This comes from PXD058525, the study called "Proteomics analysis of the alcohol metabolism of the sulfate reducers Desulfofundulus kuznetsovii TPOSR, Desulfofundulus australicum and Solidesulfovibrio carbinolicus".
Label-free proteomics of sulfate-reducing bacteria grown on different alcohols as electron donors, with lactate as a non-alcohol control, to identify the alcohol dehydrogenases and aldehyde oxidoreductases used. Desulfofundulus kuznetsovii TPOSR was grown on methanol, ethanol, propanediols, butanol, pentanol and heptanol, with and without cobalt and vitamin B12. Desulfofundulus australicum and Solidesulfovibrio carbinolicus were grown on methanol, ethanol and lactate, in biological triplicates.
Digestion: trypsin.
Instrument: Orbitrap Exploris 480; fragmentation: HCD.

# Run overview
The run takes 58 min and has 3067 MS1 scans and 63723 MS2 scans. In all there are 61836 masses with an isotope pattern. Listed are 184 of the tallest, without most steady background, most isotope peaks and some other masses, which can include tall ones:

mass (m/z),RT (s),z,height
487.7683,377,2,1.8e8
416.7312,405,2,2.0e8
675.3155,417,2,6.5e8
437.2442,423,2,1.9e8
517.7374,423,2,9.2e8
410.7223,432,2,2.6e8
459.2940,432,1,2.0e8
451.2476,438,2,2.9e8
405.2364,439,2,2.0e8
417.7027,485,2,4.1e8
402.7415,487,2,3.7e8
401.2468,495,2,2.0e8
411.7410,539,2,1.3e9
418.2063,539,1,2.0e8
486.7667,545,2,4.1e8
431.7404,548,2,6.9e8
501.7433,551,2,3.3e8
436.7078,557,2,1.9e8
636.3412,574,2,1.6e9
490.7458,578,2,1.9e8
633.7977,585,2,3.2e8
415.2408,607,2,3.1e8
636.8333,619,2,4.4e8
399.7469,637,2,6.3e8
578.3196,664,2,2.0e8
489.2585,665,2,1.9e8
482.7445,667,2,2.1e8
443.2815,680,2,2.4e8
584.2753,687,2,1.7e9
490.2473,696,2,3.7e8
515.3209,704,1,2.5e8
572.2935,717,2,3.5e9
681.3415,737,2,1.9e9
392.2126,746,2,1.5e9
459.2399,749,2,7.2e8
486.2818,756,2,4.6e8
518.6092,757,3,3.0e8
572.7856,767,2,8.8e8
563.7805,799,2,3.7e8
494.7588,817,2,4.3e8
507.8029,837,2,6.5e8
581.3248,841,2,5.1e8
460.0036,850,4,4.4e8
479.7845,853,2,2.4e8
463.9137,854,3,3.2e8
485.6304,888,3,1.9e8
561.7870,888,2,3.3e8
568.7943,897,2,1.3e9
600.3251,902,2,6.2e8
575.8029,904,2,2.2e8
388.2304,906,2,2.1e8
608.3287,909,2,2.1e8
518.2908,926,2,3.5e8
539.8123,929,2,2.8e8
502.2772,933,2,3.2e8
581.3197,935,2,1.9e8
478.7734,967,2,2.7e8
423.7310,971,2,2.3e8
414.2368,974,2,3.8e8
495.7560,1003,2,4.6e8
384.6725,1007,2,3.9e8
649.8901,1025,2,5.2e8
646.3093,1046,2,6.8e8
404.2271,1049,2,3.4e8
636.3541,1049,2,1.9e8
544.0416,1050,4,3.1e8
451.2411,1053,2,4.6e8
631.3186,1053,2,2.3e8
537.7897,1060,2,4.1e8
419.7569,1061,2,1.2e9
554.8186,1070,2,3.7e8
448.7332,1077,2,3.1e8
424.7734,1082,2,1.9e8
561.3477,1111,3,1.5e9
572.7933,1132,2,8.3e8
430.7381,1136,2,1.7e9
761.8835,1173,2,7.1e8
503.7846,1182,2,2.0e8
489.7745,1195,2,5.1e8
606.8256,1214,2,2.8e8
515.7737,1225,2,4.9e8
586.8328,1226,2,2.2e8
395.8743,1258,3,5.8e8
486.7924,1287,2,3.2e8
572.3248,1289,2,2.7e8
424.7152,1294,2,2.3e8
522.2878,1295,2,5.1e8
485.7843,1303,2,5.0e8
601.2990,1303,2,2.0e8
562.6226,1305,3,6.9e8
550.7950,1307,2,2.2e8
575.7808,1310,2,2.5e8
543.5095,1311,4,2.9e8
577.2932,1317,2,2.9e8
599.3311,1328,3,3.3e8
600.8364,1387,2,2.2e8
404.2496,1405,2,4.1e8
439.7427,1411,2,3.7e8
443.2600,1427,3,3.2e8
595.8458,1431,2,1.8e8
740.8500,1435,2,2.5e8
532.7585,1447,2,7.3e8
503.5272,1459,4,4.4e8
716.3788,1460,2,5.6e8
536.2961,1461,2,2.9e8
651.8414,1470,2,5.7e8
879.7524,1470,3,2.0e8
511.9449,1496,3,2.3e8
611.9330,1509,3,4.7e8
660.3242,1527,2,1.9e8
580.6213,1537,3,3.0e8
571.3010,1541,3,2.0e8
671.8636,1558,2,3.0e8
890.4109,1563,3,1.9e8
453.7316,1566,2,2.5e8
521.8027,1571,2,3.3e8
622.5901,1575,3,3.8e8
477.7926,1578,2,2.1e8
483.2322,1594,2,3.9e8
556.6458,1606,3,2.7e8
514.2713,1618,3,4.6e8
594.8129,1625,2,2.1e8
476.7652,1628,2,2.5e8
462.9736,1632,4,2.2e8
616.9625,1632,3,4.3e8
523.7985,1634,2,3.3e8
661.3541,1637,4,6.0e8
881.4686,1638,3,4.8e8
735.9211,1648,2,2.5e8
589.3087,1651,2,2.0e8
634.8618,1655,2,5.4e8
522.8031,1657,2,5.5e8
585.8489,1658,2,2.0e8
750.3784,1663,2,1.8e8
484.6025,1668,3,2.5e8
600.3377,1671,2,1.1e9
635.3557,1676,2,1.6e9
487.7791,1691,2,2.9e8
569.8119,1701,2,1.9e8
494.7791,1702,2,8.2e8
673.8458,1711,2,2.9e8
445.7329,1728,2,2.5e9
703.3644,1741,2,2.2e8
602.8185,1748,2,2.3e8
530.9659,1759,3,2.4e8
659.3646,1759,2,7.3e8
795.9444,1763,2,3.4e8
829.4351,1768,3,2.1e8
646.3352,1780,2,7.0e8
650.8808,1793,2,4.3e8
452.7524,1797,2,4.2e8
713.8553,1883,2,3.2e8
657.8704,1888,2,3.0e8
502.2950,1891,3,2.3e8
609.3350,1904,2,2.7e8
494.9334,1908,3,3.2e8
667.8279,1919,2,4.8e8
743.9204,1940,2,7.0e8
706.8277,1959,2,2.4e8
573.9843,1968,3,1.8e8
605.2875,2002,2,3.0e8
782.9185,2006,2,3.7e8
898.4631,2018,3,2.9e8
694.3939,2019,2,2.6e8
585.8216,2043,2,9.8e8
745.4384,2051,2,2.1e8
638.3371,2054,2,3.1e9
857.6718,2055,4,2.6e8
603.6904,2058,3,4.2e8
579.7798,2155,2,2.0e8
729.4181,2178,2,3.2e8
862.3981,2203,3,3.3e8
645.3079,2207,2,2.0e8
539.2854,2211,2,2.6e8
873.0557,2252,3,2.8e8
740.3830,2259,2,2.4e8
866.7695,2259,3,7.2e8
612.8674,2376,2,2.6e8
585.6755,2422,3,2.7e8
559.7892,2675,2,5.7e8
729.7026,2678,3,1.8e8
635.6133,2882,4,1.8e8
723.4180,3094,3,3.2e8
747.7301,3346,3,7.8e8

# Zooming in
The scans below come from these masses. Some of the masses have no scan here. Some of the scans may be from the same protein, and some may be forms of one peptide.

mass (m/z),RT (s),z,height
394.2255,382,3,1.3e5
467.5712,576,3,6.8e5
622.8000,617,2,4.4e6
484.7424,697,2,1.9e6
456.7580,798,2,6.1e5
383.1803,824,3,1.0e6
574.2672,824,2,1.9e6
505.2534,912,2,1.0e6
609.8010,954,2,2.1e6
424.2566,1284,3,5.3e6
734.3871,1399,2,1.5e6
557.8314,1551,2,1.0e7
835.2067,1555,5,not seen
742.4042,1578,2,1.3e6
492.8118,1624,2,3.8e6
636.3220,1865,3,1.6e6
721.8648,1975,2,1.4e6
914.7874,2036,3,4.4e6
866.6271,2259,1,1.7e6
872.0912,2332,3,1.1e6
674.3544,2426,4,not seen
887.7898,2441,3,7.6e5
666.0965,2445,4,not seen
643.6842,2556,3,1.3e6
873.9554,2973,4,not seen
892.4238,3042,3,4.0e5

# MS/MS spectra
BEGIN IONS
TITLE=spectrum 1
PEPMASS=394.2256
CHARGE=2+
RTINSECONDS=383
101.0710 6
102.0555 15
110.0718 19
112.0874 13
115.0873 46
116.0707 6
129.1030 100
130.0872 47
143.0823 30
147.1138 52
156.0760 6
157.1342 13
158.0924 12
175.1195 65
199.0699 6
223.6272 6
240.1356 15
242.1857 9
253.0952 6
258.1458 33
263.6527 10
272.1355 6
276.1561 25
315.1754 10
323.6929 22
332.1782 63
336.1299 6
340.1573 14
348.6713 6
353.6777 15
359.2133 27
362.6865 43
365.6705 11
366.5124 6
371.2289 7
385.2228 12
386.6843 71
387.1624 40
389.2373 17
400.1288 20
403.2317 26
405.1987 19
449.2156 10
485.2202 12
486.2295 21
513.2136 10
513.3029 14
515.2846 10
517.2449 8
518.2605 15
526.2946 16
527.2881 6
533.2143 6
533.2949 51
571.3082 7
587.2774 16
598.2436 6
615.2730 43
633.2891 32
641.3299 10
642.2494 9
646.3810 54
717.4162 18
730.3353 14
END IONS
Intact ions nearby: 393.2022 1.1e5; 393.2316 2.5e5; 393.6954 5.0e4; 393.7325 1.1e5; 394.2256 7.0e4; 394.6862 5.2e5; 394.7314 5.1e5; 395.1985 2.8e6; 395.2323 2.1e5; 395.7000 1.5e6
Peak annotations: none made
Sequences that fit: no reliable match

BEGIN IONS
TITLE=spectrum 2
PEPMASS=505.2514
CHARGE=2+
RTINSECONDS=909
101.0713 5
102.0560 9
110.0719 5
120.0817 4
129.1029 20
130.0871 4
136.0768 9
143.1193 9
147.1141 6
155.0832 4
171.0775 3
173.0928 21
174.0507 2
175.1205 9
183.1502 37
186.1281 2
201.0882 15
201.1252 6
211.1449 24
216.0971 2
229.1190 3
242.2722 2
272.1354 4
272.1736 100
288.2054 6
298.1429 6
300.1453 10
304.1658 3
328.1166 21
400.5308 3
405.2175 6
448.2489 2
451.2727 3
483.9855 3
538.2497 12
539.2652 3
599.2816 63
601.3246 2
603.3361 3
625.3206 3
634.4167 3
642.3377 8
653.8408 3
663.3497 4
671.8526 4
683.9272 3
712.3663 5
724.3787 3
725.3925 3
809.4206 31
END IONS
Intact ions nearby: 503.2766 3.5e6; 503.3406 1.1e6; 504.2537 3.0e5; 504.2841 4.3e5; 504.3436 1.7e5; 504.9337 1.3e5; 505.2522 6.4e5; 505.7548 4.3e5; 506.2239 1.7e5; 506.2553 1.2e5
Peak annotations: [(102.0560, "immonium E"), (173.0928, "a2"), (175.1205, "y1"), (183.1502, "internal-PL-CO"), (201.0882, "b2"), (211.1449, "internal-PL"), (272.1736, "y2"), (298.1429, "b3"), (300.1453, "y5++"), (328.1166, "internal-PDD"), (405.2175, "y7++"), (599.2816, "y5"), (712.3663, "y6"), (809.4206, "y7")]
Sequences that fit:
#1 AEPLPDDPR, confident, 98%
Protein: Methyl-accepting chemotaxis protein (C3Y92_16440, A0A4P6HPW1, Solidesulfovibrio carbinolicus)

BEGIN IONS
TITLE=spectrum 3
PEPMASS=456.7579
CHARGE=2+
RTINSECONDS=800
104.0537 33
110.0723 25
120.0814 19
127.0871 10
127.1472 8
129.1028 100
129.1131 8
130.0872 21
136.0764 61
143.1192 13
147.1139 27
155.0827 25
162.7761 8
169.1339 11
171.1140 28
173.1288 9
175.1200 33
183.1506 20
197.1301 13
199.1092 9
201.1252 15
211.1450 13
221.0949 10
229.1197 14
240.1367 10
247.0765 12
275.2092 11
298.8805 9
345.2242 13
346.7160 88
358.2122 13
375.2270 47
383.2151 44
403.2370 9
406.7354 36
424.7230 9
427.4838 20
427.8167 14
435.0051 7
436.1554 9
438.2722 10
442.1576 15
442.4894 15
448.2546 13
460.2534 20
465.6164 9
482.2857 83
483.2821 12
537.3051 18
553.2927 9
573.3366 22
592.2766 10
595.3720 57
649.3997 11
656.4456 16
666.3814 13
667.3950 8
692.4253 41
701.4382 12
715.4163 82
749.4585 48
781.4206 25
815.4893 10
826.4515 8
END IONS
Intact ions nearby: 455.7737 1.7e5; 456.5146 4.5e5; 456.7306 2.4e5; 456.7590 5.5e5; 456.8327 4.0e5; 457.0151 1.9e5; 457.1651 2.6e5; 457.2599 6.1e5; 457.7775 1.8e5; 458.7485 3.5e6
Peak annotations: [(110.0723, "immonium H"), (129.1131, "immonium R"), (136.0764, "immonium Y"), (175.1200, "y1"), (221.0949, "b2"), (346.7160, "y6++"), (375.2270, "y7++"), (383.2151, "y3"), (482.2857, "y4"), (595.3720, "y5"), (692.4253, "y6")]
Sequences that fit:
#1 YGPLVHAR, probable, 95%
Protein: MinD superfamily P-loop ATPase, contains an inserted ferredoxin domain (SAMN02745218_01864, A0A1M5AEJ5, Desulfofundulus australicus)

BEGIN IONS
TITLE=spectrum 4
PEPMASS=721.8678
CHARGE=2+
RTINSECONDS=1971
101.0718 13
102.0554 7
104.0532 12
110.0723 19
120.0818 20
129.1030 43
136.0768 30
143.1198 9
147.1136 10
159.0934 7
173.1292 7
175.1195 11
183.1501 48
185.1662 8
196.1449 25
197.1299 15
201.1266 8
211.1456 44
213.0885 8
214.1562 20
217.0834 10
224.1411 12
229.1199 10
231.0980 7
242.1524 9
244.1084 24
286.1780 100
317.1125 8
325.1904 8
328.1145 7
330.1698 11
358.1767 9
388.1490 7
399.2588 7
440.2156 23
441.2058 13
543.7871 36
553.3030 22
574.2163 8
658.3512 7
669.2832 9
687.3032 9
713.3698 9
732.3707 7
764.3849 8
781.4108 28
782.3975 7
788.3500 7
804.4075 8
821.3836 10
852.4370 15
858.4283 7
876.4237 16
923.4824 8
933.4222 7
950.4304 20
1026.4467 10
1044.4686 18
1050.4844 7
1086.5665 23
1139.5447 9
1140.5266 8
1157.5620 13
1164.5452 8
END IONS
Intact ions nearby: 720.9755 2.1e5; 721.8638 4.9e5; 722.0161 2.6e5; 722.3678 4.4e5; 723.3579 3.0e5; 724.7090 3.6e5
Peak annotations: [(101.0718, "immonium Q"), (102.0554, "immonium E"), (286.1780, "y3"), (317.1125, "b4"), (358.1767, "internal-TQQ"), (388.1490, "b5"), (399.2588, "y4"), (574.2163, "b7"), (669.2832, "b8-H2O"), (687.3032, "b8"), (788.3500, "b9"), (1026.4467, "b11-H2O"), (1044.4686, "b11"), (1139.5447, "b12-H2O"), (1140.5266, "b12-NH3"), (1157.5620, "b12")]
Sequences that fit:
#1 SGGDAEGLTQQLPLG, confident, 99%
Protein: Uncharacterized protein (C3Y92_20585, A0A4P6HS23, Solidesulfovibrio carbinolicus)

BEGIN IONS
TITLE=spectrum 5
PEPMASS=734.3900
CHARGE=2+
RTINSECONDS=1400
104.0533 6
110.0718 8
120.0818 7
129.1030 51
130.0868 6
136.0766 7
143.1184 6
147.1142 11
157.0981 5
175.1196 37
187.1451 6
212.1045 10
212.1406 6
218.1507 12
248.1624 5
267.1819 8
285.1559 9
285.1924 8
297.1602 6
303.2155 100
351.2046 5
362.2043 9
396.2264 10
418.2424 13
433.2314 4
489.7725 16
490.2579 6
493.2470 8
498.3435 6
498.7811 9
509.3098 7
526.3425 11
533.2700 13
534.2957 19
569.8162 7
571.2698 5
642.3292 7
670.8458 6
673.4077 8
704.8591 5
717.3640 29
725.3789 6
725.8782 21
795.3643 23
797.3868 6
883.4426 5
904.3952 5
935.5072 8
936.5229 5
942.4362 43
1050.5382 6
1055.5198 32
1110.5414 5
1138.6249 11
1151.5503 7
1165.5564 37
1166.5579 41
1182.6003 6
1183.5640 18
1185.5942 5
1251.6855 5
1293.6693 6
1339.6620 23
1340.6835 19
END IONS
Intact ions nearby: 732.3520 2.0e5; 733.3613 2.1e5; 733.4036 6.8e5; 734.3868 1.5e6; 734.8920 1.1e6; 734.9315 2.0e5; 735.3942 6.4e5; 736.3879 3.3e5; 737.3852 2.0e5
Peak annotations: [(120.0818, "immonium F"), (129.1030, "internal-GV-CO"), (157.0981, "internal-GV"), (175.1196, "y1"), (267.1819, "b3-H2O"), (285.1559, "internal-GVQ"), (285.1924, "b3"), (303.2155, "y2"), (396.2264, "b4-NH3"), (418.2424, "y3"), (498.3435, "a5"), (509.3098, "b5-NH3"), (526.3425, "b5"), (533.2700, "y4"), (673.4077, "b6"), (725.3789, "prec-H2O++"), (725.8782, "prec-NH3++"), (795.3643, "y6"), (935.5072, "b8"), (942.4362, "y7"), (1050.5382, "b9"), (1055.5198, "y8"), (1165.5564, "b10"), (1166.5579, "y9-NH3"), (1183.5640, "y9"), (1293.6693, "b11"), (1339.6620, "y11")]
Sequences that fit:
#1 KGVQLFFDDDKR, confident, 99%
Protein: Uncharacterized protein (C3Y92_20585, A0A4P6HS23, Solidesulfovibrio carbinolicus)

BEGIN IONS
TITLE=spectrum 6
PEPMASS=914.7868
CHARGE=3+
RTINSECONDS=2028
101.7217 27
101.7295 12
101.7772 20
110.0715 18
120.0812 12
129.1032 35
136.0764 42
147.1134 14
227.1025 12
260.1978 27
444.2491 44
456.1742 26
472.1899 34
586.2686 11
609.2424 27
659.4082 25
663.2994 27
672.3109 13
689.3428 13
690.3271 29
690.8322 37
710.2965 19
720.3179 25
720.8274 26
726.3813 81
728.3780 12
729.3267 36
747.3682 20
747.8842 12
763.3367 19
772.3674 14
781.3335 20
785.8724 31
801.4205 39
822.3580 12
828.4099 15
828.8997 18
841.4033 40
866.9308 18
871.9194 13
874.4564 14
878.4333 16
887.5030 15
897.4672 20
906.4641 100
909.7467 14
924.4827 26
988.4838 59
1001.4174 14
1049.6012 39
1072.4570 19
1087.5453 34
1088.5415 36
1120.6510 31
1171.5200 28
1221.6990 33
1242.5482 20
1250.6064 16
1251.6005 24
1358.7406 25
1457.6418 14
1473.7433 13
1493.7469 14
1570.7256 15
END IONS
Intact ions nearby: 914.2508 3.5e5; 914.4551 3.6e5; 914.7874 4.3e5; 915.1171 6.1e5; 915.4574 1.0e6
Peak annotations: [(120.0812, "immonium F"), (129.1032, "y1-H2O"), (136.0764, "immonium Y"), (147.1134, "y1"), (444.2491, "y4"), (456.1742, "internal-DPEN"), (690.3271, "b11++"), (690.8322, "b11++ isotope"), (726.3813, "y7"), (828.4099, "b13++"), (841.4033, "y8"), (906.4641, "b7-H2O"), (924.4827, "b7"), (988.4838, "y9"), (1087.5453, "y10"), (1088.5415, "y10 isotope"), (1250.6064, "y11"), (1251.6005, "y11 isotope")]
Sequences that fit:
#1 KFKIEYDPENDLYVFDPANPAEK, probable, 90%
Protein: Uncharacterized protein (C3Y92_20585, A0A4P6HS23, Solidesulfovibrio carbinolicus)

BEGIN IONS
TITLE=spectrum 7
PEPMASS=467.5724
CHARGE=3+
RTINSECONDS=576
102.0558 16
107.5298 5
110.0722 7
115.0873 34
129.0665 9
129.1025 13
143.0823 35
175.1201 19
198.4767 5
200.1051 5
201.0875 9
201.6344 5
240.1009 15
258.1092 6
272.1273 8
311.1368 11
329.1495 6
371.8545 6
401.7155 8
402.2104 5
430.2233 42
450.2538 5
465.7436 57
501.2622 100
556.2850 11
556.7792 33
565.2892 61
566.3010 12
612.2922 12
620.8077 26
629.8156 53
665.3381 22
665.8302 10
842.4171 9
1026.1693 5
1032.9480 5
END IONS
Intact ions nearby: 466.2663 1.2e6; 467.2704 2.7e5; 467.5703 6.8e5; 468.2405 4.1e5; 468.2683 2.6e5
Peak annotations: [(102.0558, "immonium E"), (115.0873, "a2"), (129.0665, "internal-AG"), (143.0823, "b2"), (175.1201, "y1"), (200.1051, "internal-QA"), (201.0875, "internal-AE"), (201.6344, "y3++"), (240.1009, "internal-EQ-H2O"), (258.1092, "internal-EQ"), (272.1273, "b3"), (311.1368, "internal-AEQ-H2O"), (329.1495, "internal-AEQ"), (401.7155, "y7++"), (430.2233, "y8++"), (465.7436, "y9++"), (501.2622, "y10++"), (556.2850, "y11-H2O++"), (556.7792, "y11-NH3++"), (565.2892, "y11++"), (620.8077, "y12-H2O++"), (629.8156, "y12++"), (665.3381, "y13++"), (842.4171, "y8-NH3")]
Sequences that fit:
#1 AAEQAAGAAEEARR, confident, 99%
Protein: Methyl-accepting chemotaxis protein (C3Y92_16440, A0A4P6HPW1, Solidesulfovibrio carbinolicus)

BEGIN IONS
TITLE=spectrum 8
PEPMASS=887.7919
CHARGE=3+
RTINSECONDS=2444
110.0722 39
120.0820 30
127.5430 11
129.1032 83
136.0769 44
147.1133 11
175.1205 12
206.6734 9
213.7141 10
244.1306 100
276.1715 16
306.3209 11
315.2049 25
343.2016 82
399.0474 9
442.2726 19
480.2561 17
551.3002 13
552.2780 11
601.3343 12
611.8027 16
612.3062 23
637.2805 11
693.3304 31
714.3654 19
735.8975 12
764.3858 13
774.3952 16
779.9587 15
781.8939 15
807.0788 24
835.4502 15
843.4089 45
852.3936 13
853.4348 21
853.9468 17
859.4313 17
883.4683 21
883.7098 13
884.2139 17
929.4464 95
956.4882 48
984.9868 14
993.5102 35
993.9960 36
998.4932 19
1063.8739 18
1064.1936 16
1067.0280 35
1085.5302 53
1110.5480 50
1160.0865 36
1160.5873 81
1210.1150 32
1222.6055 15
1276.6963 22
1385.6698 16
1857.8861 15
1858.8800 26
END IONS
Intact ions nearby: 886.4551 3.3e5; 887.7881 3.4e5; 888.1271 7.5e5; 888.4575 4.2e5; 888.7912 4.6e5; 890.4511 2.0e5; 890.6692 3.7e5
Peak annotations: [(110.0722, "immonium H"), (120.0820, "immonium F"), (136.0769, "immonium Y"), (175.1205, "y1"), (244.1306, "b3"), (276.1715, "y2"), (315.2049, "a4"), (343.2016, "b4"), (442.2726, "b5"), (480.2561, "y4"), (551.3002, "y5"), (611.8027, "y10++"), (612.3062, "y10++ isotope"), (693.3304, "y11++"), (714.3654, "y6"), (843.4089, "y7"), (853.4348, "b15++"), (929.4464, "y15++"), (956.4882, "y8"), (984.9868, "y16-NH3++"), (993.5102, "y16++"), (1067.0280, "y17++"), (1085.5302, "y9"), (1110.5480, "y18++"), (1160.0865, "y19++"), (1160.5873, "y19++ isotope"), (1222.6055, "y10"), (1276.6963, "b12"), (1385.6698, "y11"), (1857.8861, "y15"), (1858.8800, "y15 isotope")]
Sequences that fit:
#1 SGVVVSFKPFLDYHEIEYAGFTR, confident, 99%
Protein: Uncharacterized protein (C3Y92_20585, A0A4P6HS23, Solidesulfovibrio carbinolicus)

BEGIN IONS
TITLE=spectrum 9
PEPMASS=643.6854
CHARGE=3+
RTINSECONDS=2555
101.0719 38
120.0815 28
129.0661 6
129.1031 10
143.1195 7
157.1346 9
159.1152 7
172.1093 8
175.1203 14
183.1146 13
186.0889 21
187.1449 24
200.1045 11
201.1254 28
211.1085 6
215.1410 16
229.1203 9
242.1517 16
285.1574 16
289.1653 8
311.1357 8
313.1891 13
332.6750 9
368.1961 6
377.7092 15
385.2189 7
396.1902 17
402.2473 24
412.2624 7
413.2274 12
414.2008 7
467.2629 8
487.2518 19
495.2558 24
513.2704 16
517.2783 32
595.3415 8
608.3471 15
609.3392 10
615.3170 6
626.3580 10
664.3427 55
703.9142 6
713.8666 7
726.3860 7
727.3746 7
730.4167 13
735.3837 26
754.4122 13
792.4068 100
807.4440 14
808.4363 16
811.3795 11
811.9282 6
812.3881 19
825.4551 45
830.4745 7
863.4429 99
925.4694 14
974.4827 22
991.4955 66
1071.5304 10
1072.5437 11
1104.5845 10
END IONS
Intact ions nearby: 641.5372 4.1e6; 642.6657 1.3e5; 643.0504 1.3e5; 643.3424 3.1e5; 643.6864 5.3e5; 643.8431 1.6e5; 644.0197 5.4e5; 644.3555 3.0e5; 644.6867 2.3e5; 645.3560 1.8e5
Peak annotations: [(101.0719, "immonium Q"), (120.0815, "immonium F"), (129.0661, "internal-AG"), (172.1093, "internal-QA-CO"), (175.1203, "y1"), (186.0889, "internal-GQ"), (200.1045, "internal-QA"), (201.1254, "a2"), (211.1085, "b2-H2O"), (229.1203, "b2"), (242.1517, "internal-IQ"), (285.1574, "internal-VGQ"), (313.1891, "internal-IQA"), (332.6750, "y5++"), (368.1961, "y6++"), (385.2189, "y3-NH3"), (396.1902, "b4-H2O"), (402.2473, "y3"), (414.2008, "b4"), (487.2518, "y9-H2O++"), (495.2558, "b5-H2O"), (513.2704, "b5"), (517.2783, "y4"), (608.3471, "b6-H2O"), (609.3392, "b6-NH3"), (626.3580, "b6"), (664.3427, "y5"), (735.3837, "y6"), (754.4122, "b7"), (792.4068, "y7"), (807.4440, "b8-H2O"), (808.4363, "b8-NH3"), (825.4551, "b8"), (863.4429, "y8"), (974.4827, "y9-NH3"), (991.4955, "y9"), (1104.5845, "y10")]
Sequences that fit:
#1 EVGQVIQAIQAGAFDNIR, confident, 99%
Protein: Methyl-accepting chemotaxis protein (C3Y92_16440, A0A4P6HPW1, Solidesulfovibrio carbinolicus)

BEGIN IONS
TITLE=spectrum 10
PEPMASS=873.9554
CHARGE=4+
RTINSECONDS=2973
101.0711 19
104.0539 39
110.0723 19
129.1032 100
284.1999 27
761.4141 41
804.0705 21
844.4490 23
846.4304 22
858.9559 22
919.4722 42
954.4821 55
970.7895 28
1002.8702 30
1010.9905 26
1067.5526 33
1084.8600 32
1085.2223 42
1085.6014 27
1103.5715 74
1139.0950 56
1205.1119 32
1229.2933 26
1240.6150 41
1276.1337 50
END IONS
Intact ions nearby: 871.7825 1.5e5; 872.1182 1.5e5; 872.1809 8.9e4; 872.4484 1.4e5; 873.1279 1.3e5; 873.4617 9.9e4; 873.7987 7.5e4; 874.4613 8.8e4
Peak annotations: [(101.0711, "immonium Q"), (104.0539, "immonium M"), (110.0723, "immonium H"), (129.1032, "y1-H2O"), (844.4490, "b8"), (954.4821, "y19++"), (1085.6014, "b11"), (1103.5715, "y22++"), (1139.0950, "b22++")]
Sequences that fit:
#1 LKASLEAMVAAMAGQLALVRDHAAEADAQAAAAEK, possible, 60%
Protein: Methyl-accepting chemotaxis protein (C3Y92_16440, A0A4P6HPW1, Solidesulfovibrio carbinolicus), if the peptide is right

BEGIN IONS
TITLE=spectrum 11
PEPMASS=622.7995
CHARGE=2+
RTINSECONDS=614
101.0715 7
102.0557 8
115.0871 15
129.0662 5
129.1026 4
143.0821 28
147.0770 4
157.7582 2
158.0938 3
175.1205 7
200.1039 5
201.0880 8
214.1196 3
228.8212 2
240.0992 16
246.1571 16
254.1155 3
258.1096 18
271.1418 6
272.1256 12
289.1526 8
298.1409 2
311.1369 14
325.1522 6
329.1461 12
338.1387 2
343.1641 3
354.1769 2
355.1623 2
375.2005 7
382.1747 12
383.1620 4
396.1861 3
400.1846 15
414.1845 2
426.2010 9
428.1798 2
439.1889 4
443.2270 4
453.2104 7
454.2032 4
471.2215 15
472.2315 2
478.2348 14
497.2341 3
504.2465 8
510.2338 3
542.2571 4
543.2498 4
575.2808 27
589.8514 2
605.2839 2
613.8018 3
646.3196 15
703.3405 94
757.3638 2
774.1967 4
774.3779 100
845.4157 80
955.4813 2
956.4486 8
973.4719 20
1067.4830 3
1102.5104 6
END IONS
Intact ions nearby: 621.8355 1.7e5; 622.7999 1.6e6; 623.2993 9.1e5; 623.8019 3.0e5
Relative to scan 7, this peptide measures about 156.11 Da lighter. Recurring here: scan 7's b2, b3 and y1.
Peak annotations: [(101.0715, "immonium Q"), (102.0557, "immonium E"), (115.0871, "a2"), (129.0662, "internal-AG"), (143.0821, "b2"), (158.0938, "y1-NH3"), (175.1205, "y1"), (200.1039, "internal-QA"), (201.0880, "internal-AE"), (240.0992, "internal-EQ-H2O"), (246.1571, "y2"), (254.1155, "b3-H2O"), (258.1096, "internal-EQ"), (271.1418, "internal-QAA"), (272.1256, "b3"), (311.1369, "internal-AEQ-H2O"), (329.1461, "internal-AEQ"), (375.2005, "y3"), (382.1747, "b4-H2O"), (383.1620, "b4-NH3"), (400.1846, "b4"), (443.2270, "a5"), (453.2104, "b5-H2O"), (471.2215, "b5"), (478.2348, "y10-H2O++"), (504.2465, "y4"), (542.2571, "b6"), (543.2498, "y11-NH3++"), (575.2808, "y5"), (646.3196, "y6"), (703.3405, "y7"), (774.3779, "y8"), (845.4157, "y9"), (956.4486, "y10-NH3"), (973.4719, "y10"), (1102.5104, "y11")]
Sequences that fit:
#1 AAEQAAGAAEEAR, confident, 99%
Protein: Methyl-accepting chemotaxis protein (C3Y92_16440, A0A4P6HPW1, Solidesulfovibrio carbinolicus)

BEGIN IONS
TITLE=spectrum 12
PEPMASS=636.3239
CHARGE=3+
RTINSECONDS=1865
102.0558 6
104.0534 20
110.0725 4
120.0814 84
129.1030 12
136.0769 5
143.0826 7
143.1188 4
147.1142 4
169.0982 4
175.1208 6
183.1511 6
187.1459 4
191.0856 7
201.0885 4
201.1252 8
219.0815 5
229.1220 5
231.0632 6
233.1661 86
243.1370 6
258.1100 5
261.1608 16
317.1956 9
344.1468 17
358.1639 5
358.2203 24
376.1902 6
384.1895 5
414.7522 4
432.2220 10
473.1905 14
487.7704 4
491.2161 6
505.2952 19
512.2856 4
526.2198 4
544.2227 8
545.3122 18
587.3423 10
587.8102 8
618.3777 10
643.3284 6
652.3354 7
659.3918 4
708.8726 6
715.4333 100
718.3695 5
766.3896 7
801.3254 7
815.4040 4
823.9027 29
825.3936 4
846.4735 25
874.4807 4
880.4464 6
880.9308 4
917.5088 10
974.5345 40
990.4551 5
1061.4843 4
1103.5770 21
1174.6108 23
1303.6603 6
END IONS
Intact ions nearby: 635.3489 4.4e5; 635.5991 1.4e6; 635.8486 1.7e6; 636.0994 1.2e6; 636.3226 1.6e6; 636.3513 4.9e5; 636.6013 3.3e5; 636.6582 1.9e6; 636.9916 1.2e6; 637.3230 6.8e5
Peak annotations: [(102.0558, "immonium E"), (104.0534, "immonium M"), (120.0814, "immonium F"), (129.1030, "y1-H2O"), (147.1142, "y1"), (201.0885, "internal-EA"), (201.1252, "internal-ID-CO"), (229.1220, "internal-ID"), (231.0632, "internal-DD"), (233.1661, "a2"), (243.1370, "internal-LE"), (258.1100, "internal-AEG"), (261.1608, "b2"), (344.1468, "internal-IDD"), (358.1639, "internal-DLE"), (358.2203, "y6++"), (376.1902, "b3"), (473.1905, "internal-DDLE"), (487.7704, "y9++"), (491.2161, "b4"), (505.2952, "y4"), (587.8102, "y11++"), (618.3777, "y5"), (643.3284, "y12-H2O++"), (652.3354, "y12++"), (708.8726, "y13++"), (715.4333, "y6"), (766.3896, "y14++"), (823.9027, "y15++"), (846.4735, "y7"), (880.4464, "y16++"), (880.9308, "b16++"), (917.5088, "y8"), (974.5345, "y9"), (990.4551, "b9"), (1061.4843, "b10"), (1103.5770, "y10"), (1174.6108, "y11"), (1303.6603, "y12")]
Sequences that fit:
#1 FIDDLEAEGAMPIAMRK, confident, 99%
Protein: Uncharacterized protein (C3Y92_20585, A0A4P6HS23, Solidesulfovibrio carbinolicus)

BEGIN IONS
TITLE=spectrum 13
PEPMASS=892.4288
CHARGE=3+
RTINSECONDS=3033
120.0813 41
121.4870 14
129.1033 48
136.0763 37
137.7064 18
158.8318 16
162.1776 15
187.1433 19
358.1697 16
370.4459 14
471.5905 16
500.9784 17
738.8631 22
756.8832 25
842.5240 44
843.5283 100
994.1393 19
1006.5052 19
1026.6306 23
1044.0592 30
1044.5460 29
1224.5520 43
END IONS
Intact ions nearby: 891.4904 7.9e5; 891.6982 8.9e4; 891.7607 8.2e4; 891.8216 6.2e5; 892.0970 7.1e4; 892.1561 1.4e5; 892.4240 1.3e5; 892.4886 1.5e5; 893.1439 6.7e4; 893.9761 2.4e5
Peak annotations: none made
Sequences that fit: not identified

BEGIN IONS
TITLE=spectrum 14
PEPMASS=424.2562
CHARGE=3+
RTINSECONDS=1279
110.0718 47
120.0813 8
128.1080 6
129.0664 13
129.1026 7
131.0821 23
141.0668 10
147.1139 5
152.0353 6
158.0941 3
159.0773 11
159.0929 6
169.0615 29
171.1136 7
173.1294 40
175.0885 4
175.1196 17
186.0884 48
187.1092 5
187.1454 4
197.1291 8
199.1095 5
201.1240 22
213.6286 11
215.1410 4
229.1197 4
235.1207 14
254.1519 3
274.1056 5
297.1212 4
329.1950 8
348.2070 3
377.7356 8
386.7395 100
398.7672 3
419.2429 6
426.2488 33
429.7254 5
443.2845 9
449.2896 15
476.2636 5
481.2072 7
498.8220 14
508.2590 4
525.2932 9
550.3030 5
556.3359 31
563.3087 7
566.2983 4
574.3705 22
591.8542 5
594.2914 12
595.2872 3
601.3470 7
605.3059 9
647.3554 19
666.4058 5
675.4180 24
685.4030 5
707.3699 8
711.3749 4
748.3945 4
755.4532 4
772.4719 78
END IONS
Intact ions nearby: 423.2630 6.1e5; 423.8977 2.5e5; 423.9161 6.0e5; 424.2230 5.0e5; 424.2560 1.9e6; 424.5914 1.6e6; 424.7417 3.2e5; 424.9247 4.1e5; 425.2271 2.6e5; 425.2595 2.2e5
Peak annotations: [(158.0941, "a2"), (169.0615, "b2-NH3"), (175.1196, "y1"), (186.0884, "b2"), (377.7356, "y7-H2O++"), (386.7395, "y7++"), (443.2845, "y8++"), (574.3705, "y5"), (675.4180, "y6"), (772.4719, "y7")]
Sequences that fit:
#1 GQLSIPTGTLKR, confident, 99%
Protein: Uncharacterized protein (C3Y92_20585, A0A4P6HS23, Solidesulfovibrio carbinolicus)

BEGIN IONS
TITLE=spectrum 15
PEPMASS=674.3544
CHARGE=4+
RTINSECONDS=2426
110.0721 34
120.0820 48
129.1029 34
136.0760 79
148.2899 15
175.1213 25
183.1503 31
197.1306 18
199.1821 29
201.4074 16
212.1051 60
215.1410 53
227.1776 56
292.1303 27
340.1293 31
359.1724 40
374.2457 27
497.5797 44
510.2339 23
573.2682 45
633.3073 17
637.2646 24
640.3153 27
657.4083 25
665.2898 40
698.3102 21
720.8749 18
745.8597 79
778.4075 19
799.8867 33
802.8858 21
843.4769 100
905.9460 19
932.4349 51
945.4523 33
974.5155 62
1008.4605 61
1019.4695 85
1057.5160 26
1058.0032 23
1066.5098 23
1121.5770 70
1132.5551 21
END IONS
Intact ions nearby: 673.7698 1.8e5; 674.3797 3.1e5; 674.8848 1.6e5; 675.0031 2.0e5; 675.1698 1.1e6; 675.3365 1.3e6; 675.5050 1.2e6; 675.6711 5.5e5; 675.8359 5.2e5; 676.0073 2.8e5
Peak annotations: none made
Sequences that fit: unidentified

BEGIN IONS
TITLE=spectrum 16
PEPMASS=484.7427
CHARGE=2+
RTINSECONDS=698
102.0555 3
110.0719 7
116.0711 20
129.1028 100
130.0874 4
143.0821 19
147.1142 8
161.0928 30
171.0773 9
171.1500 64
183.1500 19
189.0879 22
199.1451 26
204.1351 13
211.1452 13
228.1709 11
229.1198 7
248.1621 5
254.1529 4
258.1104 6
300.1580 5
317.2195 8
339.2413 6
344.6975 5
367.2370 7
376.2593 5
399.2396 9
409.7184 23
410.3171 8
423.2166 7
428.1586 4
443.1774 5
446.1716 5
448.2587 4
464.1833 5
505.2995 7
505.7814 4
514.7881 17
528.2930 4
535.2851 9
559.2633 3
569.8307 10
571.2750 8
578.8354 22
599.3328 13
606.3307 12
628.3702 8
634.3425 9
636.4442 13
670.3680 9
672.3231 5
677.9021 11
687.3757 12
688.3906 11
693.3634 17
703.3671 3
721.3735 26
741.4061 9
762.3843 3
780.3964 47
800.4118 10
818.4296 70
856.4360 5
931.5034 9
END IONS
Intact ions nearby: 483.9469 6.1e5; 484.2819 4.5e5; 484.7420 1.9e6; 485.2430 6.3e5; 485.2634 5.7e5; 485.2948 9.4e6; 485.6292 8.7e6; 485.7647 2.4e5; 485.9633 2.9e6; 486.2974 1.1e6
Peak annotations: [(129.1028, "y1-H2O"), (130.0874, "y1-NH3"), (147.1142, "y1"), (161.0928, "a2"), (171.0773, "b2-H2O"), (189.0879, "b2"), (204.1351, "y2"), (258.1104, "b3-H2O"), (317.2195, "y3"), (448.2587, "y4"), (606.3307, "y6"), (693.3634, "y7"), (762.3843, "y8-H2O"), (780.3964, "y8")]
Sequences that fit:
#1 STSSASMIGK, confident, 99%
Protein: Methyl-accepting chemotaxis protein (C3Y92_16440, A0A4P6HPW1, Solidesulfovibrio carbinolicus)
Probable co-eluting peptide: VVVKPLPSEEKTK, charge 3, m/z 485.30; its peaks: b2 199.1451, y2 248.1621, y3 376.2593, y4 505.2995, y5 634.3425, b6 636.4442, y6 721.3735, y7 818.4296

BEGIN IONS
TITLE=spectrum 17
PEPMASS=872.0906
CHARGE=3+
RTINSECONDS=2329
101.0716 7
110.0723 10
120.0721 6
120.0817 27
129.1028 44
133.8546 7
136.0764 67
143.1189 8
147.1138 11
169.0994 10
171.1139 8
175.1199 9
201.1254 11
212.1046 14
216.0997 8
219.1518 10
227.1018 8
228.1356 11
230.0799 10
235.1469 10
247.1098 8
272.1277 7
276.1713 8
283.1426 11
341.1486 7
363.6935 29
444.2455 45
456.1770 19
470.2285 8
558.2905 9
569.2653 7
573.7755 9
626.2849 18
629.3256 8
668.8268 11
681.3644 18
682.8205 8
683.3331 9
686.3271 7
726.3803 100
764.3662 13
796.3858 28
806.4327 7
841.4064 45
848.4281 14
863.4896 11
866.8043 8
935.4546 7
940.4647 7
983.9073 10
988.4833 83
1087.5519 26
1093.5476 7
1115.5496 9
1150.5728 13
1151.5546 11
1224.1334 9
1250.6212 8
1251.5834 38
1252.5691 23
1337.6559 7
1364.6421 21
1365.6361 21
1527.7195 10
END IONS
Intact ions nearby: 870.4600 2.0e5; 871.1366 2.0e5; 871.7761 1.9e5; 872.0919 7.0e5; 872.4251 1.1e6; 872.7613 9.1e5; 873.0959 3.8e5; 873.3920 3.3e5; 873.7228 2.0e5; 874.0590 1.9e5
Compared with scan 6, the neutral mass is about 128.09 Da lighter. Shared peaks include scan 6's y1, y4, y7, y8, y9, y10 and y11. Moved by the same mass, divided by the ion's charge: scan 6's b7 to 796.3858 (b6 here), b11++ to 626.2849 (b10++ here), b13++ to 764.3662 (b12++ here).
Peak annotations: [(120.0817, "immonium F"), (129.1028, "y1-H2O"), (136.0764, "immonium Y"), (147.1138, "y1"), (169.0994, "internal-PA"), (212.1046, "internal-NP"), (227.1018, "internal-PE"), (230.0799, "internal-ND"), (276.1713, "b2"), (283.1426, "internal-PAN"), (341.1486, "internal-PEN"), (363.6935, "y7++"), (444.2455, "y4"), (456.1770, "internal-DPEN"), (558.2905, "y5"), (626.2849, "b10++"), (629.3256, "y6"), (681.3644, "b5"), (682.8205, "b11++"), (726.3803, "y7"), (764.3662, "b12++"), (796.3858, "b6"), (841.4064, "y8"), (988.4833, "y9"), (1087.5519, "y10"), (1250.6212, "y11"), (1364.6421, "b11"), (1365.6361, "b11 isotope"), (1527.7195, "b12")]
Sequences that fit:
#1 FKIEYDPENDLYVFDPANPAEK, confident, 99%
Protein: Uncharacterized protein (C3Y92_20585, A0A4P6HS23, Solidesulfovibrio carbinolicus)

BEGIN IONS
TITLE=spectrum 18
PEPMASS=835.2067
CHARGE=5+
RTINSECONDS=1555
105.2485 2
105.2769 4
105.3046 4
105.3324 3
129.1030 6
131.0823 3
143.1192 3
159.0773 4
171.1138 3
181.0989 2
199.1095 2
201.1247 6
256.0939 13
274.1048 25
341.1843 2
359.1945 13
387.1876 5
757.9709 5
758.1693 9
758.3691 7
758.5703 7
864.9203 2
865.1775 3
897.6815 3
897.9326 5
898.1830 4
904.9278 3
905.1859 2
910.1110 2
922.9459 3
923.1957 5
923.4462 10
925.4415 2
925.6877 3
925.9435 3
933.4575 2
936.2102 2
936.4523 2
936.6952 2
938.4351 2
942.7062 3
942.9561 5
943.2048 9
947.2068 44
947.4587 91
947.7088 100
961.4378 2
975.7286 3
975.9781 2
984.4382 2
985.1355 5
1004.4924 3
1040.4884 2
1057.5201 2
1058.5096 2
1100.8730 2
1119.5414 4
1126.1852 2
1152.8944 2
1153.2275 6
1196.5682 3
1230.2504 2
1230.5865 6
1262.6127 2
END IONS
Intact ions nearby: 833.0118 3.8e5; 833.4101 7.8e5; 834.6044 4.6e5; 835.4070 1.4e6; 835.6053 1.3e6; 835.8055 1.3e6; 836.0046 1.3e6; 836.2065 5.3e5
Peak annotations: none made
Sequences that fit: unknown

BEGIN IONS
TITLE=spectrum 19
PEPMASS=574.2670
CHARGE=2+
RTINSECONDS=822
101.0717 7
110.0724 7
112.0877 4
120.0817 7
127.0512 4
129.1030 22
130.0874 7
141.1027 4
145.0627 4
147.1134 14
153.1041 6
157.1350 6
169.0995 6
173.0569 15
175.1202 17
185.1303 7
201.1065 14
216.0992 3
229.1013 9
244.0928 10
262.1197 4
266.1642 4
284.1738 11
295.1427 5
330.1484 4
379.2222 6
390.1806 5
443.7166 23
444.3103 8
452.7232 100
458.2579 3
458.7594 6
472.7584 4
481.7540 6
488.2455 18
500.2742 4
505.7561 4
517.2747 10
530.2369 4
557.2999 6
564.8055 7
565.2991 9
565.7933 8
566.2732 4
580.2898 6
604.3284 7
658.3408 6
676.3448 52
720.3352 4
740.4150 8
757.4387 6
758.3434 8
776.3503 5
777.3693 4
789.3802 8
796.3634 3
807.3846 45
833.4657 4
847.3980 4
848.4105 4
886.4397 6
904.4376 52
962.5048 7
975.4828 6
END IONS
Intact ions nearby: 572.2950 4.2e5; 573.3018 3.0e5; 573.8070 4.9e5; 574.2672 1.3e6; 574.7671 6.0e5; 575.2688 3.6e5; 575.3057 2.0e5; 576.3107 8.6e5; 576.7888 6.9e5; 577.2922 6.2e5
Peak annotations: [(110.0724, "immonium H"), (120.0817, "immonium F"), (129.1030, "y1-H2O"), (130.0874, "y1-NH3"), (141.1027, "internal-AP-CO"), (145.0627, "a2"), (147.1134, "y1"), (169.0995, "internal-AP"), (173.0569, "b2"), (201.1065, "internal-PM-CO"), (216.0992, "a3"), (229.1013, "internal-PM"), (244.0928, "b3"), (266.1642, "y2-H2O"), (284.1738, "y2"), (330.1484, "internal-PMT"), (443.7166, "y8-H2O++"), (452.7232, "y8++"), (488.2455, "y9++"), (658.3408, "y6-H2O"), (676.3448, "y6"), (789.3802, "y7-H2O"), (807.3846, "y7"), (904.4376, "y8"), (975.4828, "y9")]
Sequences that fit:
#1 GDAPMTSGFHK, confident, 99%
Protein: Glycosyl transferase (C3Y92_18805, A0A4P6HPY2, Solidesulfovibrio carbinolicus)

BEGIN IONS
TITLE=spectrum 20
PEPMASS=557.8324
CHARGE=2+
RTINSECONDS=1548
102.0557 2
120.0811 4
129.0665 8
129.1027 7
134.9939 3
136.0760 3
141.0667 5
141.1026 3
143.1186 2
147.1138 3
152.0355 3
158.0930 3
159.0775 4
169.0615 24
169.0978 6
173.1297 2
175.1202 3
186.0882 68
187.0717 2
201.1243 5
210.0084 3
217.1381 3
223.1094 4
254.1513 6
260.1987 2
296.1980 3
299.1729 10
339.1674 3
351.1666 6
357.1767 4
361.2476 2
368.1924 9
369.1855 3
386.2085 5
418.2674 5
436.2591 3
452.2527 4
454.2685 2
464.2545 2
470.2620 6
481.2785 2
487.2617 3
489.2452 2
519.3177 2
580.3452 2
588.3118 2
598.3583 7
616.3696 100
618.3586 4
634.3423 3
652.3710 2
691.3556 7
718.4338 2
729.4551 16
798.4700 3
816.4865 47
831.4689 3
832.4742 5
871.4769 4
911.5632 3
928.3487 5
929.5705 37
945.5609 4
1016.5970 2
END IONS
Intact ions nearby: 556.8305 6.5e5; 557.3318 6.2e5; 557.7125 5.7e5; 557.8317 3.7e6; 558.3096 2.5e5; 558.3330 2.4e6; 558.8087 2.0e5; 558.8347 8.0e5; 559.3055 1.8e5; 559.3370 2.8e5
Relative to scan 14, this peptide measures about 156.10 Da lighter. Recurring here: that scan's b2. Moved by the same mass: scan 14's y5 to 418.2674 (y4 here), y6 to 519.3177 (y5 here), y7 to 616.3696 (y6 here).
Peak annotations: [(129.1027, "y1-H2O"), (141.0667, "internal-TG-H2O"), (147.1138, "y1"), (158.0930, "a2"), (159.0775, "internal-TG"), (169.0615, "b2-NH3"), (173.1297, "internal-LS-CO"), (186.0882, "b2"), (201.1243, "internal-LS"), (260.1987, "y2"), (299.1729, "b3"), (357.1767, "internal-PTGT"), (361.2476, "y3"), (368.1924, "b4-H2O"), (386.2085, "b4"), (418.2674, "y4"), (470.2620, "internal-PTGTL"), (481.2785, "b5-H2O"), (519.3177, "y5"), (598.3583, "y6-H2O"), (616.3696, "y6"), (729.4551, "y7"), (798.4700, "y8-H2O"), (816.4865, "y8"), (911.5632, "y9-H2O"), (929.5705, "y9")]
Sequences that fit:
#1 GQLSIPTGTLK, confident, 99%
Protein: Uncharacterized protein (C3Y92_20585, A0A4P6HS23, Solidesulfovibrio carbinolicus)

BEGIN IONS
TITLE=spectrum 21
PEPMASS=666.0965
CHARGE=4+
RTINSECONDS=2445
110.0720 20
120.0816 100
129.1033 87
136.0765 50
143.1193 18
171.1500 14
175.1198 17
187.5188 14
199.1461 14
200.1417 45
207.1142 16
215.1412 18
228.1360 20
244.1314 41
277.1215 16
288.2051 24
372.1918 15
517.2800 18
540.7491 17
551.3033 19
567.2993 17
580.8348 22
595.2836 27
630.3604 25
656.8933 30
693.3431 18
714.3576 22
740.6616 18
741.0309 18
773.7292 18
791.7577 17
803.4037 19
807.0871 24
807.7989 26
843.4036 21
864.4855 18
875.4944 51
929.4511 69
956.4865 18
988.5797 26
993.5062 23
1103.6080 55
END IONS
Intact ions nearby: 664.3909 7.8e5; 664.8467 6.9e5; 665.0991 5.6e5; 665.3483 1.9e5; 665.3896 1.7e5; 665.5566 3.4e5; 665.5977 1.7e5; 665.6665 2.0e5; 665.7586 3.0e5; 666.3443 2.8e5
Same neutral mass as scan 8, in a different charge state and at about the same time. Shared peaks include scan 8's y1, y5, y6, y7, y8, y11++, y15++ and y16++.
Peak annotations: [(110.0720, "immonium H"), (120.0816, "immonium F"), (136.0765, "immonium Y"), (175.1198, "y1"), (244.1314, "b3"), (551.3033, "y5"), (693.3431, "y11++"), (714.3576, "y6"), (773.7292, "y19+++"), (843.4036, "y7"), (929.4511, "y15++"), (956.4865, "y8"), (993.5062, "y16++")]
Sequences that fit:
#1 SGVVVSFKPFLDYHEIEYAGFTR, probable, 90%
Protein: Uncharacterized protein (C3Y92_20585, A0A4P6HS23, Solidesulfovibrio carbinolicus)

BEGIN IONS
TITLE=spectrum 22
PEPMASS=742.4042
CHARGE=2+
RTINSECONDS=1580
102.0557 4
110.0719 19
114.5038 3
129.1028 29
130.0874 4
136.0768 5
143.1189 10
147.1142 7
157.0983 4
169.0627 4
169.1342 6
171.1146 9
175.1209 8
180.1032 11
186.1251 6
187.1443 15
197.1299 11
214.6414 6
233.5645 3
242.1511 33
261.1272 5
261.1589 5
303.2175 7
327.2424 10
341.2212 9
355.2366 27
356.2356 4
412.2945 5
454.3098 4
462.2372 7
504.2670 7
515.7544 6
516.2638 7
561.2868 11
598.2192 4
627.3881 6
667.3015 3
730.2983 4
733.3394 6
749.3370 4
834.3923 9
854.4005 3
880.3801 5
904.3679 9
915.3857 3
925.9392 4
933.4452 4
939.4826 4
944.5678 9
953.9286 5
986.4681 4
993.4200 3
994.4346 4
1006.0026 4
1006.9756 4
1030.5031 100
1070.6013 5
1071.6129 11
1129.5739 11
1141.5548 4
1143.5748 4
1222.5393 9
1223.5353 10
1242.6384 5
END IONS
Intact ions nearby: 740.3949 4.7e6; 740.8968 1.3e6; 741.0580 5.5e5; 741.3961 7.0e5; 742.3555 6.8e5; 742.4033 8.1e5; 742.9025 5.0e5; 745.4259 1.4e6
Peak annotations: [(175.1209, "y1"), (242.1511, "b3"), (327.2424, "a4"), (355.2366, "b4"), (454.3098, "b5"), (515.7544, "y10++"), (561.2868, "y5"), (733.3394, "y7"), (834.3923, "y8"), (933.4452, "y9"), (1030.5031, "y10"), (1129.5739, "y11"), (1242.6384, "y12")]
Sequences that fit:
#1 AAVIVPVTGDTPGMR, confident, 99%
Protein: Glycosyl transferase (C3Y92_18805, A0A4P6HPY2, Solidesulfovibrio carbinolicus)

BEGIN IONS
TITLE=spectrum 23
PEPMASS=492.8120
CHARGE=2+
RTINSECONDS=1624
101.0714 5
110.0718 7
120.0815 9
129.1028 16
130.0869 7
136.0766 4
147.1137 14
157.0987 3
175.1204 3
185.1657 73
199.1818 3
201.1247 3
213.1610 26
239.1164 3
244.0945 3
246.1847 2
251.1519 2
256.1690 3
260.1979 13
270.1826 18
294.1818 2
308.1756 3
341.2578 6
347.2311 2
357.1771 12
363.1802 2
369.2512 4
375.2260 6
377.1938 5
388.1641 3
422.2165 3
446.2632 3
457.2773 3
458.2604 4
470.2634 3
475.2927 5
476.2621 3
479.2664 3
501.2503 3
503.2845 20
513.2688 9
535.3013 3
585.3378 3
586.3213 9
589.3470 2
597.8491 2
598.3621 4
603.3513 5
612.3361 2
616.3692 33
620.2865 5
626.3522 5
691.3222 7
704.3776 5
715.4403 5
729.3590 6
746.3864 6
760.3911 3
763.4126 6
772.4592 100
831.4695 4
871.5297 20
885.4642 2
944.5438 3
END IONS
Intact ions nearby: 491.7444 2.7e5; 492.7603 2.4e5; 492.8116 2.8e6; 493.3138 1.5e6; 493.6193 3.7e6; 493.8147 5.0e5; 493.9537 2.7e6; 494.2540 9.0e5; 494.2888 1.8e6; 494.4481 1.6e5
Peak annotations: [(129.1028, "y1-H2O"), (130.0869, "y1-NH3"), (147.1137, "y1"), (157.0987, "internal-VG"), (185.1657, "a2"), (213.1610, "b2"), (244.0945, "internal-GAD"), (256.1690, "internal-VGV"), (260.1979, "y2"), (270.1826, "b3"), (341.2578, "a4"), (357.1771, "internal-LGAD"), (369.2512, "b4"), (375.2260, "y3"), (446.2632, "y4"), (503.2845, "y5"), (598.3621, "y6-H2O"), (616.3692, "y6"), (715.4403, "y7"), (772.4592, "y8"), (871.5297, "y9")]
Sequences that fit:
#1 IVGVLGADIK, confident, 99%
Protein: Methyl-accepting chemotaxis protein (C3Y92_16440, A0A4P6HPW1, Solidesulfovibrio carbinolicus)
Probable co-eluting peptide: NGIHIIDLQQTVK, charge 3, m/z 493.62; its peaks: y2 246.1847, y3 347.2311, b4 422.2165, y4 475.2927, b5 535.3013, y5 603.3513, b7 763.4126, y8 944.5438

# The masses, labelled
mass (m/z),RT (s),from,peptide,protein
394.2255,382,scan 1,unassigned,-
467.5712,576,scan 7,AAEQAAGAAEEARR,Methyl-accepting chemotaxis protein (A0A4P6HPW1)
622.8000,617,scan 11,AAEQAAGAAEEAR,Methyl-accepting chemotaxis protein (A0A4P6HPW1)
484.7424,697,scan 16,STSSASMIGK,Methyl-accepting chemotaxis protein (A0A4P6HPW1)
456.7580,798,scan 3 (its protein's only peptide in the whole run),YGPLVHAR,"MinD superfamily P-loop ATPase, contains an inserted ferredoxin domain (A0A1M5AEJ5) (rests on one peptide)"
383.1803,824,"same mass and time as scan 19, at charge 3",GDAPMTSGFHK,Glycosyl transferase (A0A4P6HPY2)
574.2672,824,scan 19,GDAPMTSGFHK,Glycosyl transferase (A0A4P6HPY2)
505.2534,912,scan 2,AEPLPDDPR,Methyl-accepting chemotaxis protein (A0A4P6HPW1)
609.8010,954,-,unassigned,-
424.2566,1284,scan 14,GQLSIPTGTLKR,Uncharacterized protein (A0A4P6HS23)
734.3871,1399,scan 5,KGVQLFFDDDKR,Uncharacterized protein (A0A4P6HS23)
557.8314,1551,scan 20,GQLSIPTGTLK,Uncharacterized protein (A0A4P6HS23)
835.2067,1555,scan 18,unassigned,-
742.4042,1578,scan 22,AAVIVPVTGDTPGMR,Glycosyl transferase (A0A4P6HPY2)
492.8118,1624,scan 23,IVGVLGADIK,Methyl-accepting chemotaxis protein (A0A4P6HPW1)
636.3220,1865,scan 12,FIDDLEAEGAMPIAMRK,Uncharacterized protein (A0A4P6HS23)
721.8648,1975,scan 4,SGGDAEGLTQQLPLG,Uncharacterized protein (A0A4P6HS23)
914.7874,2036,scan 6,KFKIEYDPENDLYVFDPANPAEK,Uncharacterized protein (A0A4P6HS23)
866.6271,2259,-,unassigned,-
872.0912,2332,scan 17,FKIEYDPENDLYVFDPANPAEK,Uncharacterized protein (A0A4P6HS23)
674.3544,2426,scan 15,unassigned,-
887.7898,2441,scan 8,SGVVVSFKPFLDYHEIEYAGFTR,Uncharacterized protein (A0A4P6HS23)
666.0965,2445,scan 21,SGVVVSFKPFLDYHEIEYAGFTR,Uncharacterized protein (A0A4P6HS23)
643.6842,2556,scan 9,EVGQVIQAIQAGAFDNIR,Methyl-accepting chemotaxis protein (A0A4P6HPW1)
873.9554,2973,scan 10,LKASLEAMVAAMAGQLALVRDHAAEADAQAAAAEK (uncertain),"Methyl-accepting chemotaxis protein (A0A4P6HPW1), if the peptide is right"
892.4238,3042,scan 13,unassigned,-

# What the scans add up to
- Scans 2, 7, 9, 11, 16 and 23: 6 peptides of Methyl-accepting chemotaxis protein (C3Y92_16440, A0A4P6HPW1, Solidesulfovibrio carbinolicus). These scans cover residues 122-130, 250-263, 358-375, 538-547 and 592-601 of its 604 residues. Scan 10 may belong here too.
- Scans 4, 5, 6, 8, 12, 14, 17, 20 and 21: 8 peptides of Uncharacterized protein (C3Y92_20585, A0A4P6HS23, Solidesulfovibrio carbinolicus). These scans cover residues 23-34, 41-52, 58-120 and 130-144 of its 144 residues.
- Scans 19 and 22: 2 peptides of Glycosyl transferase (C3Y92_18805, A0A4P6HPY2, Solidesulfovibrio carbinolicus). These scans cover residues 43-57 and 153-163 of its 385 residues.